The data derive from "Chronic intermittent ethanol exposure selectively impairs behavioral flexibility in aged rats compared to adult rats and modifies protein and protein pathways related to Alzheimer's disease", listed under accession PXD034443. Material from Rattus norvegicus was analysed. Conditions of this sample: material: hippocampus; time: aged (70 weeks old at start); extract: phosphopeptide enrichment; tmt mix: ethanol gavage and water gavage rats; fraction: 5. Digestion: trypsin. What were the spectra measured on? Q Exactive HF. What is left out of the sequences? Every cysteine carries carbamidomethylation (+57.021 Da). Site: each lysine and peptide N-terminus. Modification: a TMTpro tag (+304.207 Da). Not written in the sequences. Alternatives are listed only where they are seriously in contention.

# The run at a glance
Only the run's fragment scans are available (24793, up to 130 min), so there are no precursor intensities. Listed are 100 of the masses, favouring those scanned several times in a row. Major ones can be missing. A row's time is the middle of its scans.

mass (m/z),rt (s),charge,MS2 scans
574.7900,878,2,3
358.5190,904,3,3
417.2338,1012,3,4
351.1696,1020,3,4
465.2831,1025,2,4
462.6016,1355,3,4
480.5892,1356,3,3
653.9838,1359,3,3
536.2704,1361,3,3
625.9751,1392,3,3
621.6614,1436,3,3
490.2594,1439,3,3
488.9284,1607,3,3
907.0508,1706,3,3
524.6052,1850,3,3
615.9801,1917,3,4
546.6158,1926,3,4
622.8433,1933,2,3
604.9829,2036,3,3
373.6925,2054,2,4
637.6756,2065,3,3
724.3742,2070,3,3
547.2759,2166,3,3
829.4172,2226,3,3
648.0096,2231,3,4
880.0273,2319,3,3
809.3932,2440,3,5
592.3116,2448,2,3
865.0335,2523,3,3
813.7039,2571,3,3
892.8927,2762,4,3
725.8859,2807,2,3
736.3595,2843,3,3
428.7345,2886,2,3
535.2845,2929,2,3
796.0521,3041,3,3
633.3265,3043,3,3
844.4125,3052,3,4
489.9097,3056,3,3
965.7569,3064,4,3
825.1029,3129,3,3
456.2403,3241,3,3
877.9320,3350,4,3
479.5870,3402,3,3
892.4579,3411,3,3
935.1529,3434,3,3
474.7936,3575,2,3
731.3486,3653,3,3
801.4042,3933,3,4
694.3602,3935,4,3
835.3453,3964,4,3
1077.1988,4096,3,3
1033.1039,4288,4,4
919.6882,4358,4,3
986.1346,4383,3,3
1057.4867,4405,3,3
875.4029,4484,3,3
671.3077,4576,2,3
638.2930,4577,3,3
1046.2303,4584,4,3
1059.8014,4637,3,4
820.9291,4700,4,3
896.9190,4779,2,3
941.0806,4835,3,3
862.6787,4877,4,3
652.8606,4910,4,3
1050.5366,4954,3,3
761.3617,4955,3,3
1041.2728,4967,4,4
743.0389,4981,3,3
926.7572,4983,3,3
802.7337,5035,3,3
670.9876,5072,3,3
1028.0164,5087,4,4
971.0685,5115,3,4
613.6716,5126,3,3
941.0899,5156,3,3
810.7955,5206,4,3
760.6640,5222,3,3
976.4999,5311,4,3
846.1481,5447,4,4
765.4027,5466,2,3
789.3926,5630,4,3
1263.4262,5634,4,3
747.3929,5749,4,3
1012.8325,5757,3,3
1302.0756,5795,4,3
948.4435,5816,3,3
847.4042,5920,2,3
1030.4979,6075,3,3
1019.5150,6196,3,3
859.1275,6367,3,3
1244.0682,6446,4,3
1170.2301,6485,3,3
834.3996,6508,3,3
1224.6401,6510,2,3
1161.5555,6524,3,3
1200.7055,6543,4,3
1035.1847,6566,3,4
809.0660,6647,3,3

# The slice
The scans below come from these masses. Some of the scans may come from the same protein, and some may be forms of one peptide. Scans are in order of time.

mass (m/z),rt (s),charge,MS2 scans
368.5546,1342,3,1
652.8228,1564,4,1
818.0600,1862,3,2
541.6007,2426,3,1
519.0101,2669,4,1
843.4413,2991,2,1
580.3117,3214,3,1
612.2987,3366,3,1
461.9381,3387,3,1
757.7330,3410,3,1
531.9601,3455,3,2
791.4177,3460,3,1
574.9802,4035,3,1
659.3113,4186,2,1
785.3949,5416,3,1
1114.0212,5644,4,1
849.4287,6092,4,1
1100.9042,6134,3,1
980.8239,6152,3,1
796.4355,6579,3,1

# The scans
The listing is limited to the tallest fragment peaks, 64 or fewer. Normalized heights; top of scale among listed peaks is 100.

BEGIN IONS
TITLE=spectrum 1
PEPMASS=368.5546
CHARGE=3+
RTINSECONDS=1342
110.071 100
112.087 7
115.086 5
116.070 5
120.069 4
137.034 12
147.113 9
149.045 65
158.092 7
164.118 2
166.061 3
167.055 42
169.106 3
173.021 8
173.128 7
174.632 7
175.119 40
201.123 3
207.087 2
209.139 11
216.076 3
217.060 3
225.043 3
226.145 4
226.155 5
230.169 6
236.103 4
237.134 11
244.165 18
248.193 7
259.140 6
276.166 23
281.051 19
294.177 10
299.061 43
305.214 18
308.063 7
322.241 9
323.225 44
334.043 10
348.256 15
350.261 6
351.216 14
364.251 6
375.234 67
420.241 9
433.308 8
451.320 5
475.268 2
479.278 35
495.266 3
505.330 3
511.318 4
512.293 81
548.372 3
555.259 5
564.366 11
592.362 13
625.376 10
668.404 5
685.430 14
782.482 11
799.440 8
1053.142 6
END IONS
Peak labels:
175.119 → y1
276.166 → y2
375.234 → y3
512.293 → y4
625.376 → y5
479.278 → b2
592.362 → b3
158.092 → y1-NH3
259.140 → y2-NH3
495.266 → y4-NH3
364.251 → a1
564.366 → a3
173.128 → internal SI-CO
201.123 → internal SI
209.139 → internal HV-CO
237.134 → internal HV
110.071 → immonium H
112.087 → immonium R-NH3
305.214 → tag ion
Leading candidate: SSIHVTR
Conf.: secure, 99%
From: Sideroflexin-3 (Sfxn3, Q9JHY2)

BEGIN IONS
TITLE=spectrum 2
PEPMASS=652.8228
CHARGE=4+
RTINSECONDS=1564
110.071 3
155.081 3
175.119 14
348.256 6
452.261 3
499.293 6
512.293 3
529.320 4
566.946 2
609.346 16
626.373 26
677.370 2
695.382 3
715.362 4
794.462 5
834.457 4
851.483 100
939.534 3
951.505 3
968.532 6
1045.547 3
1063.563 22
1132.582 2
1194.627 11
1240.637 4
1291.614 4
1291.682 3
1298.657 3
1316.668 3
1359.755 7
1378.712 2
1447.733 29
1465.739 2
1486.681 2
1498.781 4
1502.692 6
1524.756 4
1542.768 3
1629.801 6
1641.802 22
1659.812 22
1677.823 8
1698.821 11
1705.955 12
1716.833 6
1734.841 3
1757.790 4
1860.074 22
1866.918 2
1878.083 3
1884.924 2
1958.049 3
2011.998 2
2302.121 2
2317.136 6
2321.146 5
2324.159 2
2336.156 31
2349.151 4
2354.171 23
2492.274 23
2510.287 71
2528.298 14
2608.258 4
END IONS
Peak labels:
175.119 → y1
529.320 → y4
626.373 → y5
794.462 → y7
851.483 → y8
1063.563 → y10
499.293 → b2
968.532 → b7
1194.627 → b9
1291.682 → b10
1378.712 → b11
1757.790 → b14
512.293 → y4-NH3
834.457 → y8-NH3
1045.547 → y10-H2O
1132.582 → y11-H3PO4
1316.668 → y13-H3PO4
1542.768 → y15-H3PO4
2011.998 → y20-H3PO4
609.346 → b4-H2O
951.505 → b7-NH3
1447.733 → b12-H3PO4
1659.812 → b14-H3PO4
1716.833 → b15-H3PO4
1884.924 → b17-H3PO4
2608.258 → prec
155.081 → internal GP
452.261 → internal PPTR
110.071 → immonium H
Leading candidate: GHAGGQRPEPSS[+79.9663]PDGPAPPTRR
Conf.: secure, 99%
From: GTP-binding protein REM 2 (Rem2, Q9WTY2)

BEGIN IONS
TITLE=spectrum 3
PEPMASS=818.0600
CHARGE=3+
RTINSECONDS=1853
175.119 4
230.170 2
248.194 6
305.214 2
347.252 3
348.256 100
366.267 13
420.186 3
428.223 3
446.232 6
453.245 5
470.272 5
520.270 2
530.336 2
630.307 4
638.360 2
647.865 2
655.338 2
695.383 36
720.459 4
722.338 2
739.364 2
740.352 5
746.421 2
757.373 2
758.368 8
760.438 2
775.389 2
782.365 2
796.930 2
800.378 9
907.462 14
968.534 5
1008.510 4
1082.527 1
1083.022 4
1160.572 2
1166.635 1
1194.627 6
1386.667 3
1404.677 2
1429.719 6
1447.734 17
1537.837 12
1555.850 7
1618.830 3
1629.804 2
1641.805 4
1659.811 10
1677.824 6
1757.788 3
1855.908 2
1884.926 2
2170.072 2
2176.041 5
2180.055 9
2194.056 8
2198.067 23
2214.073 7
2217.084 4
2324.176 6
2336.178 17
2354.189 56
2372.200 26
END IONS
Against scan 2, the neutral mass is about 156.10 Da lighter. Shared peaks include scan 2's b7, b9, b14 and y1. Shifted by that mass: scan 2's y5 to 470.272 (y4 here), y7 to 638.360 (y6 here), y8 to 695.383 (y7 here), y10 to 907.462 (y9 here).
Peak labels:
175.119 → y1
470.272 → y4
638.360 → y6
695.383 → y7
907.462 → y9
968.534 → b7
1194.627 → b9
1757.788 → b14
453.245 → y4-NH3
1160.572 → y12-H3PO4
1386.667 → y14-H3PO4
1855.908 → y19-H3PO4
1447.734 → b12-H3PO4
1659.811 → b14-H3PO4
1884.926 → b17-H3PO4
1166.635 → a9
305.214 → tag ion
Leading candidate: GHAGGQRPEPSS[+79.9663]PDGPAPPTR
Conf.: probable, 85%
Other candidates: GHAGGQRPEPS[+79.9663]SPDGPAPPTR [outside chance, 5%]
The fragments leave the site open.
From: GTP-binding protein REM 2 (Rem2, Q9WTY2)

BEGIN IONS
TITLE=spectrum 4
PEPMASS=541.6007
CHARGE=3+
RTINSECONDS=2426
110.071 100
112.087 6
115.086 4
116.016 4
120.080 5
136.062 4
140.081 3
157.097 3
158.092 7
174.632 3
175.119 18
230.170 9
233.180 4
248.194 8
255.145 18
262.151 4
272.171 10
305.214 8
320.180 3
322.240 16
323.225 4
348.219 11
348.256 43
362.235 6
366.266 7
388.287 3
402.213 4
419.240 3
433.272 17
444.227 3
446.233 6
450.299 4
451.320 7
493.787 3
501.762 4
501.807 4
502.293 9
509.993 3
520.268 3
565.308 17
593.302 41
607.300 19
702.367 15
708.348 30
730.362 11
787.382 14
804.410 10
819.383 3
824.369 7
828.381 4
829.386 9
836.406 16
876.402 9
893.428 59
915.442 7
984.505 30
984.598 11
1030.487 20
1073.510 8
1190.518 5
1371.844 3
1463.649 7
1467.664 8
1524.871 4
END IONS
Peak labels:
175.119 → y1
272.171 → y2
419.240 → y3
607.300 → y5
708.348 → y6
836.406 → y7
893.428 → y8
1030.487 → y9
1190.518 → y10
362.235 → b1
433.272 → b2
593.302 → b3
730.362 → b4
787.382 → b5
915.442 → b6
1073.510 → b8
158.092 → y1-NH3
255.145 → y2-NH3
402.213 → y3-NH3
819.383 → y7-NH3
876.402 → y8-NH3
565.308 → a3
702.367 → a4
110.071 → immonium H
112.087 → immonium R-NH3
120.080 → immonium F
305.214 → tag ion
Leading candidate: GACHGQTGMFPR
Conf.: secure, 99%
From: Growth factor receptor-bound protein 2 (Grb2, P62994)

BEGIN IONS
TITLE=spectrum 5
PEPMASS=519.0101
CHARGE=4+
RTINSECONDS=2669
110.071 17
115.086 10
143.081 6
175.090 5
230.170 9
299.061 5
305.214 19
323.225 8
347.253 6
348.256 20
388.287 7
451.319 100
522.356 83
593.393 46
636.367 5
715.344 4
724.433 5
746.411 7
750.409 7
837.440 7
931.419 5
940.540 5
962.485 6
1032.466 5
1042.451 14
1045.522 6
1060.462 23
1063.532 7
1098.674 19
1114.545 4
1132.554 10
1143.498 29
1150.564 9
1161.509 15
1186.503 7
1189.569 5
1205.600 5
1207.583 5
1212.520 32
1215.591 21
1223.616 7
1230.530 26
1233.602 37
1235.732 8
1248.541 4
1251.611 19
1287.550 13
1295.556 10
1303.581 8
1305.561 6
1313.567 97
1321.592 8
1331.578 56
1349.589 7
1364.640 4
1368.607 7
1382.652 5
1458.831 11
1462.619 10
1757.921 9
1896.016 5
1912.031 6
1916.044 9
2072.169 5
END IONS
Peak labels:
451.319 → y1
522.356 → y2
593.393 → y3
724.433 → y4
715.344 → b3
931.419 → b5
1060.462 → b6
1161.509 → b7
1248.541 → b8
1349.589 → b9
746.411 → b4-H3PO4
962.485 → b6-H3PO4
1042.451 → b6-H2O
1063.532 → b7-H3PO4
1143.498 → b7-H2O
1150.564 → b8-H3PO4
1230.530 → b8-H2O
1251.611 → b9-H3PO4
1331.578 → b9-H2O
1382.652 → b10-H3PO4
1462.619 → b10-H2O
1032.466 → a6
1321.592 → a9
115.086 → internal AA-CO
143.081 → internal AA
305.214 → tag ion
Leading candidate: SRS[+79.9663]ESETSTMAAK
Conf.: favoured, 75%
Other candidates: S[+79.9663]RSESETSTMAAK [outside chance, 20%]
The fragments leave the site open.
From: Uncharacterized protein RGD1308601_predicted (Ark2n, A6KMV4)

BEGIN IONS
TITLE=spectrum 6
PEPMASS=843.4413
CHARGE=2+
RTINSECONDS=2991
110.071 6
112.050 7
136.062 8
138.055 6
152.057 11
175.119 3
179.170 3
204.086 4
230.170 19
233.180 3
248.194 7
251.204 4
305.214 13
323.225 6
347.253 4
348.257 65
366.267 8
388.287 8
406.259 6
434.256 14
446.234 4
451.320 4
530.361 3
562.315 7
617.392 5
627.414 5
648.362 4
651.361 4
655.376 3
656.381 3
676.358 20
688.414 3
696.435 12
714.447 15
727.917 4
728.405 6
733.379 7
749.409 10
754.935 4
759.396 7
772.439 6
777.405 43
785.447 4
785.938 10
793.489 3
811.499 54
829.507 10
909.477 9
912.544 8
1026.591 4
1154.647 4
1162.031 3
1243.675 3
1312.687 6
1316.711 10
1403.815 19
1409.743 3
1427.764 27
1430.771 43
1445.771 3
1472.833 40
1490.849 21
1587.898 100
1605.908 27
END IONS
Peak labels:
909.477 → y5
434.256 → b1
562.315 → b2
676.358 → b3
777.405 → b4
1403.815 → b7
617.392 → y3-H3PO4
714.447 → y4-H3PO4
811.499 → y5-H3PO4
446.234 → y5-H2O++
912.544 → y6-H3PO4
1026.591 → y7-H3PO4
1154.647 → y8-H3PO4
759.396 → b4-H2O
1472.833 → b8-H3PO4
406.259 → a1
648.362 → a3
749.409 → a4
627.414 → internal PPK
305.214 → tag ion
Leading candidate: EQNTPPKS[+79.9663]P
Conf.: secure, 99%
From: La ribonucleoprotein 4B (Larp4b, A0A8I6AUI4)

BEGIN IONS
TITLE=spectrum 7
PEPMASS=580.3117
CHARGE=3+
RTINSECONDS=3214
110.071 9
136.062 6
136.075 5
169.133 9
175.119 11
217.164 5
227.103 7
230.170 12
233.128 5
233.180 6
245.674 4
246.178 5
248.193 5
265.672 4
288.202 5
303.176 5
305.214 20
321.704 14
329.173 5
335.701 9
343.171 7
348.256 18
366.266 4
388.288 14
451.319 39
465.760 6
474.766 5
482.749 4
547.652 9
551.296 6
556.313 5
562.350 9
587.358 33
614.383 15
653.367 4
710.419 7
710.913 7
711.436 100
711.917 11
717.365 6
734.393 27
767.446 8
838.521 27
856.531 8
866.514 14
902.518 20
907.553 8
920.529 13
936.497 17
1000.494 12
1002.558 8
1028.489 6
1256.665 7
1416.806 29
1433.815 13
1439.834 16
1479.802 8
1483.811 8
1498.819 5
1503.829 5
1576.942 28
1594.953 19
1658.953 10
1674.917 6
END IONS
Peak labels:
451.319 → y1
614.383 → y2
711.436 → y3
907.553 → y5
343.171 → b3++
1028.489 → b6
587.358 → b3-H3PO4
734.393 → b4-H3PO4
465.760 → b6-H3PO4++
1000.494 → a6
547.652 → prec-H3PO4+++
136.075 → immonium Y
305.214 → tag ion
Leading candidate: RGS[+79.9663]M[+15.9949]PVPYK
Conf.: secure, 99%
From: GTP-binding protein REM 2 (Rem2, Q9WTY2)

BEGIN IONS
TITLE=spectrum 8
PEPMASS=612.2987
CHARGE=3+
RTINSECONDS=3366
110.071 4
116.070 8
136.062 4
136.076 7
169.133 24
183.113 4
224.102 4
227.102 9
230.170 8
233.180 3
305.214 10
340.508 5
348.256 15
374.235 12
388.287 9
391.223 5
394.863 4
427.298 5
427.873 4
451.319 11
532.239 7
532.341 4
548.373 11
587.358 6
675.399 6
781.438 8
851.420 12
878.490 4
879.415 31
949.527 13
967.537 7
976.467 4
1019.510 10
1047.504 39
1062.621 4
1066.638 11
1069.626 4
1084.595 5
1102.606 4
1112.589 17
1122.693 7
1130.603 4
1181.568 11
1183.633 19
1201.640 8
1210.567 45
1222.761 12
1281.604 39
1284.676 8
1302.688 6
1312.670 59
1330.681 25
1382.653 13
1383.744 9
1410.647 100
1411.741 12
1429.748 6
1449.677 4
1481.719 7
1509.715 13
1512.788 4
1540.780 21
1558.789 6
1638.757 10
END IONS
Peak labels: none made
Leading candidate: no reliable match

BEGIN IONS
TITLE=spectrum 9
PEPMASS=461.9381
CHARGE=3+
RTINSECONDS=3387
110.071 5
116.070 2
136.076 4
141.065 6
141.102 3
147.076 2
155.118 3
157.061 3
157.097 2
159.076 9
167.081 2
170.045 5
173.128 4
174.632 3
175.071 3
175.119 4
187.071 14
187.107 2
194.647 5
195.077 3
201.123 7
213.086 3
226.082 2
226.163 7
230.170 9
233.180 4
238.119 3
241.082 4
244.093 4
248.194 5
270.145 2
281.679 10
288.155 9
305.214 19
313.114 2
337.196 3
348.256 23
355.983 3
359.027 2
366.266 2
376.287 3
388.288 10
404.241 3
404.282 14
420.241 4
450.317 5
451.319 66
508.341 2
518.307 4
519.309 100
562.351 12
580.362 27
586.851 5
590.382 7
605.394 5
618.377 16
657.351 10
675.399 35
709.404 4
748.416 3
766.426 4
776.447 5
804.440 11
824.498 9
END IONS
Peak labels:
451.319 → y1
226.163 → y1++
580.362 → y2
709.404 → y3
766.426 → y4
404.282 → b1
519.309 → b2
618.377 → b3
675.399 → b4
804.440 → b5
562.351 → y2-H2O
281.679 → y2-H2O++
748.416 → y4-H2O
376.287 → a1
590.382 → a3
776.447 → a5
157.097 → internal VG
159.076 → internal GE-CO
187.071 → internal GE
305.214 → tag ion
Leading candidate: VDVGEEK
Conf.: secure, 99%
From: Cystatin-B (Cstb, P01041)

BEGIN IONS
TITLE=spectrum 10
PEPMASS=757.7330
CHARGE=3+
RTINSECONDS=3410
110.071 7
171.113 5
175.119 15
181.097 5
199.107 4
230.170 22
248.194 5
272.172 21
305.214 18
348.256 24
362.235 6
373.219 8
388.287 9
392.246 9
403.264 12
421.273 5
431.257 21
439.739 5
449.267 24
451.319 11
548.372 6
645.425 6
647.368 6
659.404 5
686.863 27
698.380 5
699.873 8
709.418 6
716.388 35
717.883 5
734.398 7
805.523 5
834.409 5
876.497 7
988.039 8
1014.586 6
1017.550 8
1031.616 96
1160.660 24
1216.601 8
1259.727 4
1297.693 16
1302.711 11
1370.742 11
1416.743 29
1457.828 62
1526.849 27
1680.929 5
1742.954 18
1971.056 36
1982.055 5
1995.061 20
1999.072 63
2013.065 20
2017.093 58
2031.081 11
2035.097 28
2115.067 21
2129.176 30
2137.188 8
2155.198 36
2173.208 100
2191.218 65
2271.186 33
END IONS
Peak labels:
175.119 → y1
373.219 → y3
805.523 → y4
403.264 → y4++
1031.616 → y6
1160.660 → y7
1259.727 → y8
1457.828 → y10
362.235 → b1
449.267 → b2
647.368 → b4
1014.586 → y6-NH3
1526.849 → y11-H3PO4
431.257 → b2-H2O
716.388 → b5-H3PO4
421.273 → a2
2271.186 → prec
659.404 → internal PEK
305.214 → tag ion
Leading candidate: GSPTS[+79.9663]PTVEPEKPTR
Conf.: probable, 95%
From: (E3-independent) E2 ubiquitin-conjugating enzyme (Ube2o, A0A8I6A0W6)

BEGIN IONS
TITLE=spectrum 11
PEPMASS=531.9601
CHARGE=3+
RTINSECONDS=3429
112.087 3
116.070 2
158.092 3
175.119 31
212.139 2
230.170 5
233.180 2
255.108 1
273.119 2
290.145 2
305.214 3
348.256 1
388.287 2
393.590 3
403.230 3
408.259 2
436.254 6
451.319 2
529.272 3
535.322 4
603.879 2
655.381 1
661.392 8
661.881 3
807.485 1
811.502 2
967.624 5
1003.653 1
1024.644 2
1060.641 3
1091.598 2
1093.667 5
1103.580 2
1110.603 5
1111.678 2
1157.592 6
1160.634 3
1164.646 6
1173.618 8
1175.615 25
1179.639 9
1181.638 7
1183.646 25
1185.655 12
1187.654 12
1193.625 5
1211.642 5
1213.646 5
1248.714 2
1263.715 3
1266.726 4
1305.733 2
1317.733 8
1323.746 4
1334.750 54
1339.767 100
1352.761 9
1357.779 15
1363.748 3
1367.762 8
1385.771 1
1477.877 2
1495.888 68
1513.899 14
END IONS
Peak labels:
175.119 → y1
290.145 → y2
403.230 → y3
436.254 → b1
535.322 → b2
967.624 → b3
1024.644 → b4
158.092 → y1-NH3
273.119 → y2-NH3
529.272 → y5-H3PO4
1060.641 → y7-H3PO4
1093.667 → b5-H3PO4
603.879 → b6-H3PO4++
661.392 → b7-H3PO4++
408.259 → a1
112.087 → immonium R-NH3
305.214 → tag ion
Leading candidate: MVKGS[+79.9663]IDR
Conf.: secure, 99%
From: AP-3 complex subunit delta-1 (Ap3d1, F7F0K5)

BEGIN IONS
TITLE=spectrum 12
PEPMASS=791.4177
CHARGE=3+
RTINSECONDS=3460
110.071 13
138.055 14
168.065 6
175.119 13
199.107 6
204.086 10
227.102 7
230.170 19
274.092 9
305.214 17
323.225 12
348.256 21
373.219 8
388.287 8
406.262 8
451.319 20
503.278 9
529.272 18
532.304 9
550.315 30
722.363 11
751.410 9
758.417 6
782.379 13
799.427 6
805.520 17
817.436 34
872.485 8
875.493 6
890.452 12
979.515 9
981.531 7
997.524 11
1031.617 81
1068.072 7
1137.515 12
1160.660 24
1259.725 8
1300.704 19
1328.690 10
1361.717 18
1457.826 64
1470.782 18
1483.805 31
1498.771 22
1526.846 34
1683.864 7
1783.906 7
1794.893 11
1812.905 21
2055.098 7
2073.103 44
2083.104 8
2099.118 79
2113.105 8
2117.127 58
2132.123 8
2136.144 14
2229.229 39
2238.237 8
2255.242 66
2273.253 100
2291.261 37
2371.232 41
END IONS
Compared with scan 10, the neutral mass is about 101.05 Da heavier. The peaks in common include that scan's y1, y3, y4, y6, y7, y8 and y10. Shifted by that mass: that scan's b2 to 550.315 (b3 here).
Peak labels:
175.119 → y1
373.219 → y3
805.520 → y4
1031.617 → y6
1160.660 → y7
1259.725 → y8
1457.826 → y10
406.262 → b1
550.315 → b3
1526.846 → y11-H3PO4
532.304 → b3-H2O
817.436 → b6-H3PO4
305.214 → tag ion
Leading candidate: TGSPTS[+79.9663]PTVEPEKPTR
Conf.: probable, 95%
Other candidates: TGSPT[+79.9663]SPTVEPEKPTR [outside chance, 5%]
The fragments leave the site open.
From: (E3-independent) E2 ubiquitin-conjugating enzyme (Ube2o, A0A8I6A0W6)

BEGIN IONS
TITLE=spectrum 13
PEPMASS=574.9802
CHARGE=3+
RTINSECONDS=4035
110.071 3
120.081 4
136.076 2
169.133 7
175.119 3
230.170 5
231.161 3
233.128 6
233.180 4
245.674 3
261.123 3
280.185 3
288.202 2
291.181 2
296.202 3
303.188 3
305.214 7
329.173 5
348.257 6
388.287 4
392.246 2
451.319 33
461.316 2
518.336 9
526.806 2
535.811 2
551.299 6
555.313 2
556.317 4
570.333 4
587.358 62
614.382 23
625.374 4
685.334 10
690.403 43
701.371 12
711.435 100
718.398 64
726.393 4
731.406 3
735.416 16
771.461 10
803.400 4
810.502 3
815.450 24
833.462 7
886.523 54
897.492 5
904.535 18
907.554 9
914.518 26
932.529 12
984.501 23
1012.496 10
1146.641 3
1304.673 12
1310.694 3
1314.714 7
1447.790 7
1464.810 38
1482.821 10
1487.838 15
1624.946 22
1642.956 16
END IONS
Compared with scan 7, the neutral mass is about 15.99 Da lighter. Shared peaks include that scan's y1, y2, y3 and y5. Moved by the same mass: that scan's b6 to 1012.496.
Peak labels:
451.319 → y1
614.382 → y2
711.435 → y3
810.502 → y4
907.554 → y5
461.316 → b1
231.161 → b1++
518.336 → b2
685.334 → b3
1012.496 → b6
587.358 → b3-H3PO4
718.398 → b4-H3PO4
815.450 → b5-H3PO4
914.518 → b6-H3PO4
984.501 → a6
233.128 → internal PY-CO
261.123 → internal PY
136.076 → immonium Y
305.214 → tag ion
Leading candidate: RGS[+79.9663]MPVPYK
Conf.: secure, 99%
From: GTP-binding protein REM 2 (Rem2, Q9WTY2)

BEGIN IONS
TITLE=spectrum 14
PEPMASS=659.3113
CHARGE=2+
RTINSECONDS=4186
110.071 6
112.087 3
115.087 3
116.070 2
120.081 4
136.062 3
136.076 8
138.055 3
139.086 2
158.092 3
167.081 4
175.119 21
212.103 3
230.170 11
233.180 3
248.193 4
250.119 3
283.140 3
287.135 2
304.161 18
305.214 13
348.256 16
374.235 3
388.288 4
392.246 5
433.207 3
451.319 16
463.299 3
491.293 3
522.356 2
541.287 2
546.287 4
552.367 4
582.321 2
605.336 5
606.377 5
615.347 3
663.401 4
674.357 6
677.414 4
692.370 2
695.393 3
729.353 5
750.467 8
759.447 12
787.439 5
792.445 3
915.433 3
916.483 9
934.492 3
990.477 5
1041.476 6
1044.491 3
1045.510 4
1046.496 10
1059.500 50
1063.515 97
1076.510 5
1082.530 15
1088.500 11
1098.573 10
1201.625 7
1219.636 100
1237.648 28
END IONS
Peak labels:
175.119 → y1
304.161 → y2
433.207 → y3
546.287 → y4
491.293 → b1
605.336 → b2
158.092 → y1-NH3
287.135 → y2-NH3
729.353 → y6-H3PO4
674.357 → b3-H3PO4
787.439 → b4-H3PO4
916.483 → b5-H3PO4
463.299 → a1
112.087 → immonium R-NH3
305.214 → tag ion
Leading candidate: WNS[+79.9663]IEER
Conf.: probable, 90%
From: E3 ubiquitin-protein ligase CHIP (Stub1, A6HD62)

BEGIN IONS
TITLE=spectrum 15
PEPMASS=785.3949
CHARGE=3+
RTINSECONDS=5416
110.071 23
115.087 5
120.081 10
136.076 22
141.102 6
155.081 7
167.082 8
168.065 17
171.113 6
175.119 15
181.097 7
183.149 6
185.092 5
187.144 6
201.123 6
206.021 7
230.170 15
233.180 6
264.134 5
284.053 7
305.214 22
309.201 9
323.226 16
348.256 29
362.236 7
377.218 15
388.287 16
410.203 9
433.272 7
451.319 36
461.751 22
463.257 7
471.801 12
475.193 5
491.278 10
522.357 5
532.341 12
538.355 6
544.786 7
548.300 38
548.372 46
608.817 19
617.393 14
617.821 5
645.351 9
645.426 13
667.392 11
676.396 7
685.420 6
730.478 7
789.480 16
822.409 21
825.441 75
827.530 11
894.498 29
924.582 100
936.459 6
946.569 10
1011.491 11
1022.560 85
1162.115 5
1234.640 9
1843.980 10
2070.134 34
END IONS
Peak labels:
451.319 → y1
548.372 → y2
463.257 → y5++
1022.560 → y6
362.236 → b1
491.278 → b2
548.300 → b3
645.351 → b4
617.393 → y3-H3PO4
309.201 → y3-H3PO4++
730.478 → y4-H3PO4
827.530 → y5-H3PO4
924.582 → y6-H3PO4
667.392 → y10-H3PO4++
825.441 → b6-H3PO4
1234.640 → b10-H3PO4
155.081 → internal GP
167.082 → internal PS-H2O
185.092 → internal PS
410.203 → internal PPSQ
475.193 → internal PPLS[+79.9663]
305.214 → tag ion
Leading candidate: GEGPPT[+79.9663]PPSQPPLS[+79.9663]PK
Conf.: secure, 99%
From: Phosphatidylinositol 3,4,5-trisphosphate 5-phosphatase 1 (Inpp5d, P97573)

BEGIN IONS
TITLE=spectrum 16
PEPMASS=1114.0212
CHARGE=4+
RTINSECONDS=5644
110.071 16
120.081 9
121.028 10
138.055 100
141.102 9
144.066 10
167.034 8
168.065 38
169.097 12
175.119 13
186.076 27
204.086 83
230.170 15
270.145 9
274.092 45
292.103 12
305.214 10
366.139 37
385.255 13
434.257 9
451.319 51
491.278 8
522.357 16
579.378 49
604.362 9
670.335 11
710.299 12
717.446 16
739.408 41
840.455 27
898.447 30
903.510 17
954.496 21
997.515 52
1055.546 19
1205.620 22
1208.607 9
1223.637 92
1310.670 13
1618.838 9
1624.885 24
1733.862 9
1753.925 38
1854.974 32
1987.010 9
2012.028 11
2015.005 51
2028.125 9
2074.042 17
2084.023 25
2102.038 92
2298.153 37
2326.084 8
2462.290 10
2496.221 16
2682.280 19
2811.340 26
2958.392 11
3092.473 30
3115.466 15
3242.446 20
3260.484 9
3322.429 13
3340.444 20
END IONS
Peak labels:
451.319 → y1
522.357 → y2
579.378 → y3
739.408 → y4
840.455 → y5
954.496 → y6
1055.546 → y7
1223.637 → y9
1310.670 → y10
434.257 → b1
491.278 → b2
604.362 → b3
717.446 → b4
903.510 → b6
1624.885 → b9
1753.925 → b10
1854.974 → b11
2015.005 → b12
2102.038 → b13
2298.153 → b15
1205.620 → y9-H2O
2084.023 → b13-H2O
2496.221 → b17-H3PO4
2682.280 → b19-H3PO4
2811.340 → b20-H3PO4
2958.392 → b21-H3PO4
1987.010 → a12
2074.042 → a13
141.102 → internal PA-CO
169.097 → internal PA
270.145 → internal PAT
120.081 → immonium F
305.214 → tag ion
Leading candidate: EGILADCEKETCSPVS[+79.9663]EGEEFSSPATNTCGAK
Conf.: favoured, 65%
Other candidates: EGILADCEKETCS[+79.9663]PVSEGEEFSSPATNTCGAK [outside chance, 15%]; EGILADCEKETCSPVSEGEEFS[+79.9663]SPATNTCGAK [outside chance, 10%]; EGILADCEKETCSPVSEGEEFSS[+79.9663]PATNTCGAK [outside chance, 5%]
The fragments leave the site open.
From: Solute carrier family 7, member 14 (Slc7a14, D3ZSU3)

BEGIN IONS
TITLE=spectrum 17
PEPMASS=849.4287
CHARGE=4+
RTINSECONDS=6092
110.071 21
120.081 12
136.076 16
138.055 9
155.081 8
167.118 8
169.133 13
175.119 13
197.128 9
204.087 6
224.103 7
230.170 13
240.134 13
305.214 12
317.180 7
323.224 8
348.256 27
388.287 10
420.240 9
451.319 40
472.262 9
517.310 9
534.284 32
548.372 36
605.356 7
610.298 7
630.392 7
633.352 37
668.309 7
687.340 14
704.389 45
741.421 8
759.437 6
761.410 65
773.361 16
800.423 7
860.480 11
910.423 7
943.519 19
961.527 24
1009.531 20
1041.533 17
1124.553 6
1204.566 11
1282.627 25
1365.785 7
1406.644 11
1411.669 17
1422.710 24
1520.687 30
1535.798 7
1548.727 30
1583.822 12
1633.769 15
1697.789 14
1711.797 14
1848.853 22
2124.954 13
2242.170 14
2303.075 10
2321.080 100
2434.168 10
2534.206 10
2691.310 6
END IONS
Peak labels:
175.119 → y1
517.310 → y5
630.392 → y6
759.437 → y7
1009.531 → y9
1124.553 → y10
1282.627 → y12
1411.669 → y13
1548.727 → y14
1711.797 → y15
1848.853 → y16
2124.954 → y18
2321.080 → y20
2434.168 → y21
2691.310 → y24
420.240 → b1
534.284 → b2
633.352 → b3
704.389 → b4
761.410 → b5
860.480 → b6
961.527 → b7
741.421 → y7-H2O
2303.075 → y20-H2O
943.519 → b7-H2O
605.356 → a3
169.133 → internal PV-CO
197.128 → internal PV
610.298 → internal PVFEH
773.361 → internal PVFEHY
110.071 → immonium H
120.081 → immonium F
136.076 → immonium Y
305.214 → tag ion
Leading candidate: DNVAGVTLPVFEHYHEGTDSYELTGLAR
Conf.: secure, 99%
From: V-type proton ATPase subunit D (Atp6v1d, A0A8I6A161)

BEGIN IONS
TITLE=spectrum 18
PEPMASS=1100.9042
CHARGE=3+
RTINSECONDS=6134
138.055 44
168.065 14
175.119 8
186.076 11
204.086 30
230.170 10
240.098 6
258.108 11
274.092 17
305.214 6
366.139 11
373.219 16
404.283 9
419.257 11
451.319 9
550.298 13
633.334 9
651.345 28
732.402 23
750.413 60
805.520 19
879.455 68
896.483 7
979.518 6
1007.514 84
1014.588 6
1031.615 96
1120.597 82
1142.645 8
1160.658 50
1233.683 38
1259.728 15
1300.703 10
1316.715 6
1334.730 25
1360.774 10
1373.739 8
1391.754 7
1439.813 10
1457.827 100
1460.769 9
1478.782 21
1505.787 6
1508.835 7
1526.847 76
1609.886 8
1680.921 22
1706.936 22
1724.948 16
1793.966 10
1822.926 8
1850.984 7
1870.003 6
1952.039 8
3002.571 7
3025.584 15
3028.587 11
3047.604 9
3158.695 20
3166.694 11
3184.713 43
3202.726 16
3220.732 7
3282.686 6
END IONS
Against scan 12, this peptide measures about 928.46 Da heavier. Recurring here: scan 12's y1, y3, y4, y6, y7, y8 and y10. Shifted by that mass: that scan's b1 to 1334.730 (b9 here), b3 to 1478.782 (b11 here).
Peak labels:
175.119 → y1
373.219 → y3
805.520 → y4
1031.615 → y6
1160.658 → y7
1259.728 → y8
1360.774 → y9
1457.827 → y10
1822.926 → y13
419.257 → b1
550.298 → b2
651.345 → b3
750.413 → b4
879.455 → b5
1007.514 → b6
1120.597 → b7
1233.683 → b8
1334.730 → b9
1391.754 → b10
1478.782 → b11
1014.588 → y6-NH3
1142.645 → y7-H2O
1439.813 → y10-H2O
1526.847 → y11-H3PO4
1724.948 → y13-H3PO4
633.334 → b3-H2O
732.402 → b4-H2O
1316.715 → b9-H2O
1373.739 → b10-H2O
1460.769 → b11-H2O
3028.587 → b23-H3PO4
979.518 → a6
240.098 → internal EQ-H2O
258.108 → internal EQ
305.214 → tag ion
Leading candidate: NMTVEQLLTGSPTS[+79.9663]PTVEPEKPTR
Conf.: secure, 98%
From: (E3-independent) E2 ubiquitin-conjugating enzyme (Ube2o, A0A8I6A0W6)

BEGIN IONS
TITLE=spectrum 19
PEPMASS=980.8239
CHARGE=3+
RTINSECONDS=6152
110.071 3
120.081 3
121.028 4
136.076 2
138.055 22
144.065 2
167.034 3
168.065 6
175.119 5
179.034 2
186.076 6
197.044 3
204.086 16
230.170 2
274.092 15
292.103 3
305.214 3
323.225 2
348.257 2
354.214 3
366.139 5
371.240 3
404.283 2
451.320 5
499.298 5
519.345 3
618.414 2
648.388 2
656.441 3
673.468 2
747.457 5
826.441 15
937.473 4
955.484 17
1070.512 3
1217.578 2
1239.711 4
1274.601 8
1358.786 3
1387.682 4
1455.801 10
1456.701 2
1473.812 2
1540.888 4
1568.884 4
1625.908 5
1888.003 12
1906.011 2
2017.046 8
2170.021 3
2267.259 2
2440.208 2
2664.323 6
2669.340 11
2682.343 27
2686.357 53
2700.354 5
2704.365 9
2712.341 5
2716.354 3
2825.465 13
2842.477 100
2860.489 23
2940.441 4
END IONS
Peak labels:
175.119 → y1
371.240 → y3
499.298 → y4
826.441 → y7
955.484 → y8
1070.512 → y9
1217.578 → y10
1274.601 → y11
1387.682 → y12
404.283 → b1
673.468 → b3
1239.711 → b10
354.214 → y3-NH3
937.473 → y8-H2O
1456.701 → y13-H3PO4
2170.021 → y21-H3PO4
656.441 → b3-NH3
1455.801 → b12-H3PO4
1568.884 → b13-H3PO4
1625.908 → b14-H3PO4
1888.003 → b16-H3PO4
2017.046 → b17-H3PO4
2940.441 → prec
120.081 → immonium F
305.214 → tag ion
Leading candidate: VLRPPGGGSNFS[+79.9663]LGFDEPTEQPVR
Conf.: secure, 98%
From: Jupiter microtubule associated homolog 1 (Jpt1, Q6AXU6)

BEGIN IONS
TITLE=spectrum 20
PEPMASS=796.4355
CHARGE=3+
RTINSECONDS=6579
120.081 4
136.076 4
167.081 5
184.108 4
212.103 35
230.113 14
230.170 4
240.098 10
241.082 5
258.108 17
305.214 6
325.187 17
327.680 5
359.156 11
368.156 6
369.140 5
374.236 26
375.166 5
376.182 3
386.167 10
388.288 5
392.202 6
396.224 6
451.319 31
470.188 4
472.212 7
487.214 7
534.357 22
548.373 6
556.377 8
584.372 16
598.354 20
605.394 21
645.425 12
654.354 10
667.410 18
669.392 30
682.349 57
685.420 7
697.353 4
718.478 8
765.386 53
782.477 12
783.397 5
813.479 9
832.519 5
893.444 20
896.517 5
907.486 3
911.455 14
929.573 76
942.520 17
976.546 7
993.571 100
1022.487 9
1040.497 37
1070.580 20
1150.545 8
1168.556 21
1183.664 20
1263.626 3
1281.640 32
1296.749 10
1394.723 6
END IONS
Peak labels:
451.319 → y1
598.354 → y2
669.392 → y3
782.477 → y4
896.517 → y5
993.571 → y6
472.212 → b1
682.349 → b3
783.397 → b4
911.455 → b5
1040.497 → b6
1168.556 → b7
1281.640 → b8
1394.723 → b9
534.357 → y2-CH4SO
605.394 → y3-CH4SO
718.478 → y4-CH4SO
832.519 → y5-CH4SO
929.573 → y6-CH4SO
976.546 → y6-NH3
584.372 → b3-H3PO4
685.420 → b4-H3PO4
765.386 → b4-H2O
813.479 → b5-H3PO4
893.444 → b5-H2O
942.520 → b6-H3PO4
1022.487 → b6-H2O
1070.580 → b7-H3PO4
1150.545 → b7-H2O
1183.664 → b8-H3PO4
1263.626 → b8-H2O
1296.749 → b9-H3PO4
654.354 → a3
184.108 → internal PN-CO
212.103 → internal PN
230.113 → internal TQ
240.098 → internal QE-H2O
258.108 → internal QE
325.187 → internal IPN
359.156 → internal TQE
368.156 → internal QEQ-H2O
386.167 → internal QEQ
396.224 → internal PNLA
487.214 → internal TQEQ
697.353 → internal PLTQEQ
305.214 → tag ion
Leading candidate: S[+79.9663]PLTQEQLIPNLAM[+15.9949]K
Conf.: secure, 99%
From: E3 ubiquitin-protein ligase CHIP (Stub1, A6HD62)

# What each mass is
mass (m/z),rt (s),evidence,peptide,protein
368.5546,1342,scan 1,SSIHVTR,Sfxn3
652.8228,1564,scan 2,GHAGGQRPEPSS[+79.9663]PDGPAPPTRR,Rem2
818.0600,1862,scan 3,GHAGGQRPEPSS[+79.9663]PDGPAPPTR (site uncertain),Rem2
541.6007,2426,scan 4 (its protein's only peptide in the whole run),GACHGQTGMFPR,Grb2 (rests on one peptide)
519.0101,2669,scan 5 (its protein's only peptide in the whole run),SRS[+79.9663]ESETSTMAAK (site uncertain),Ark2n (rests on one peptide)
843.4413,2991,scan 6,EQNTPPKS[+79.9663]P,Larp4b
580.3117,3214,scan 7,RGS[+79.9663]M[+15.9949]PVPYK,Rem2
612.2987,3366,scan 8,unlabelled,-
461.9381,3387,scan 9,VDVGEEK,Cstb
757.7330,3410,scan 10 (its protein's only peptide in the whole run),GSPTS[+79.9663]PTVEPEKPTR,Ube2o (rests on one peptide)
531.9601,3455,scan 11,MVKGS[+79.9663]IDR,Ap3d1
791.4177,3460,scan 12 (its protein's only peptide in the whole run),TGSPTS[+79.9663]PTVEPEKPTR (site uncertain),Ube2o (rests on one peptide)
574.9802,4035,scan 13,RGS[+79.9663]MPVPYK,Rem2
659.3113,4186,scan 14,WNS[+79.9663]IEER,Stub1
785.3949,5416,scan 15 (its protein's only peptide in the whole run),GEGPPT[+79.9663]PPSQPPLS[+79.9663]PK,Inpp5d (rests on one peptide)
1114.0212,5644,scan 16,EGILADCEKETCSPVS[+79.9663]EGEEFSSPATNTCGAK (site uncertain),Slc7a14
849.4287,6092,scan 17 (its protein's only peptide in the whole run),DNVAGVTLPVFEHYHEGTDSYELTGLAR,Atp6v1d (rests on one peptide)
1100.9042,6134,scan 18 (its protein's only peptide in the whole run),NMTVEQLLTGSPTS[+79.9663]PTVEPEKPTR,Ube2o (rests on one peptide)
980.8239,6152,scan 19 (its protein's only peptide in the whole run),VLRPPGGGSNFS[+79.9663]LGFDEPTEQPVR,Jpt1 (rests on one peptide)
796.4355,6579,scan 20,S[+79.9663]PLTQEQLIPNLAM[+15.9949]K,Stub1

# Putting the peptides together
- Scans 2, 3, 7 and 13: 3 peptides of GTP-binding protein REM 2 (Rem2, Q9WTY2). These scans cover residues 67-75 and 285-306 of its 341 residues.
- Scans 10, 12 and 18: 3 peptides of (E3-independent) E2 ubiquitin-conjugating enzyme (Ube2o, A0A8I6A0W6). These scans cover residues 826-849 of its 1291 residues.
- Scans 14 and 20: 2 peptides of E3 ubiquitin-protein ligase CHIP (Stub1, A6HD62). These scans cover residues 148-154 and 274-288 of its 304 residues.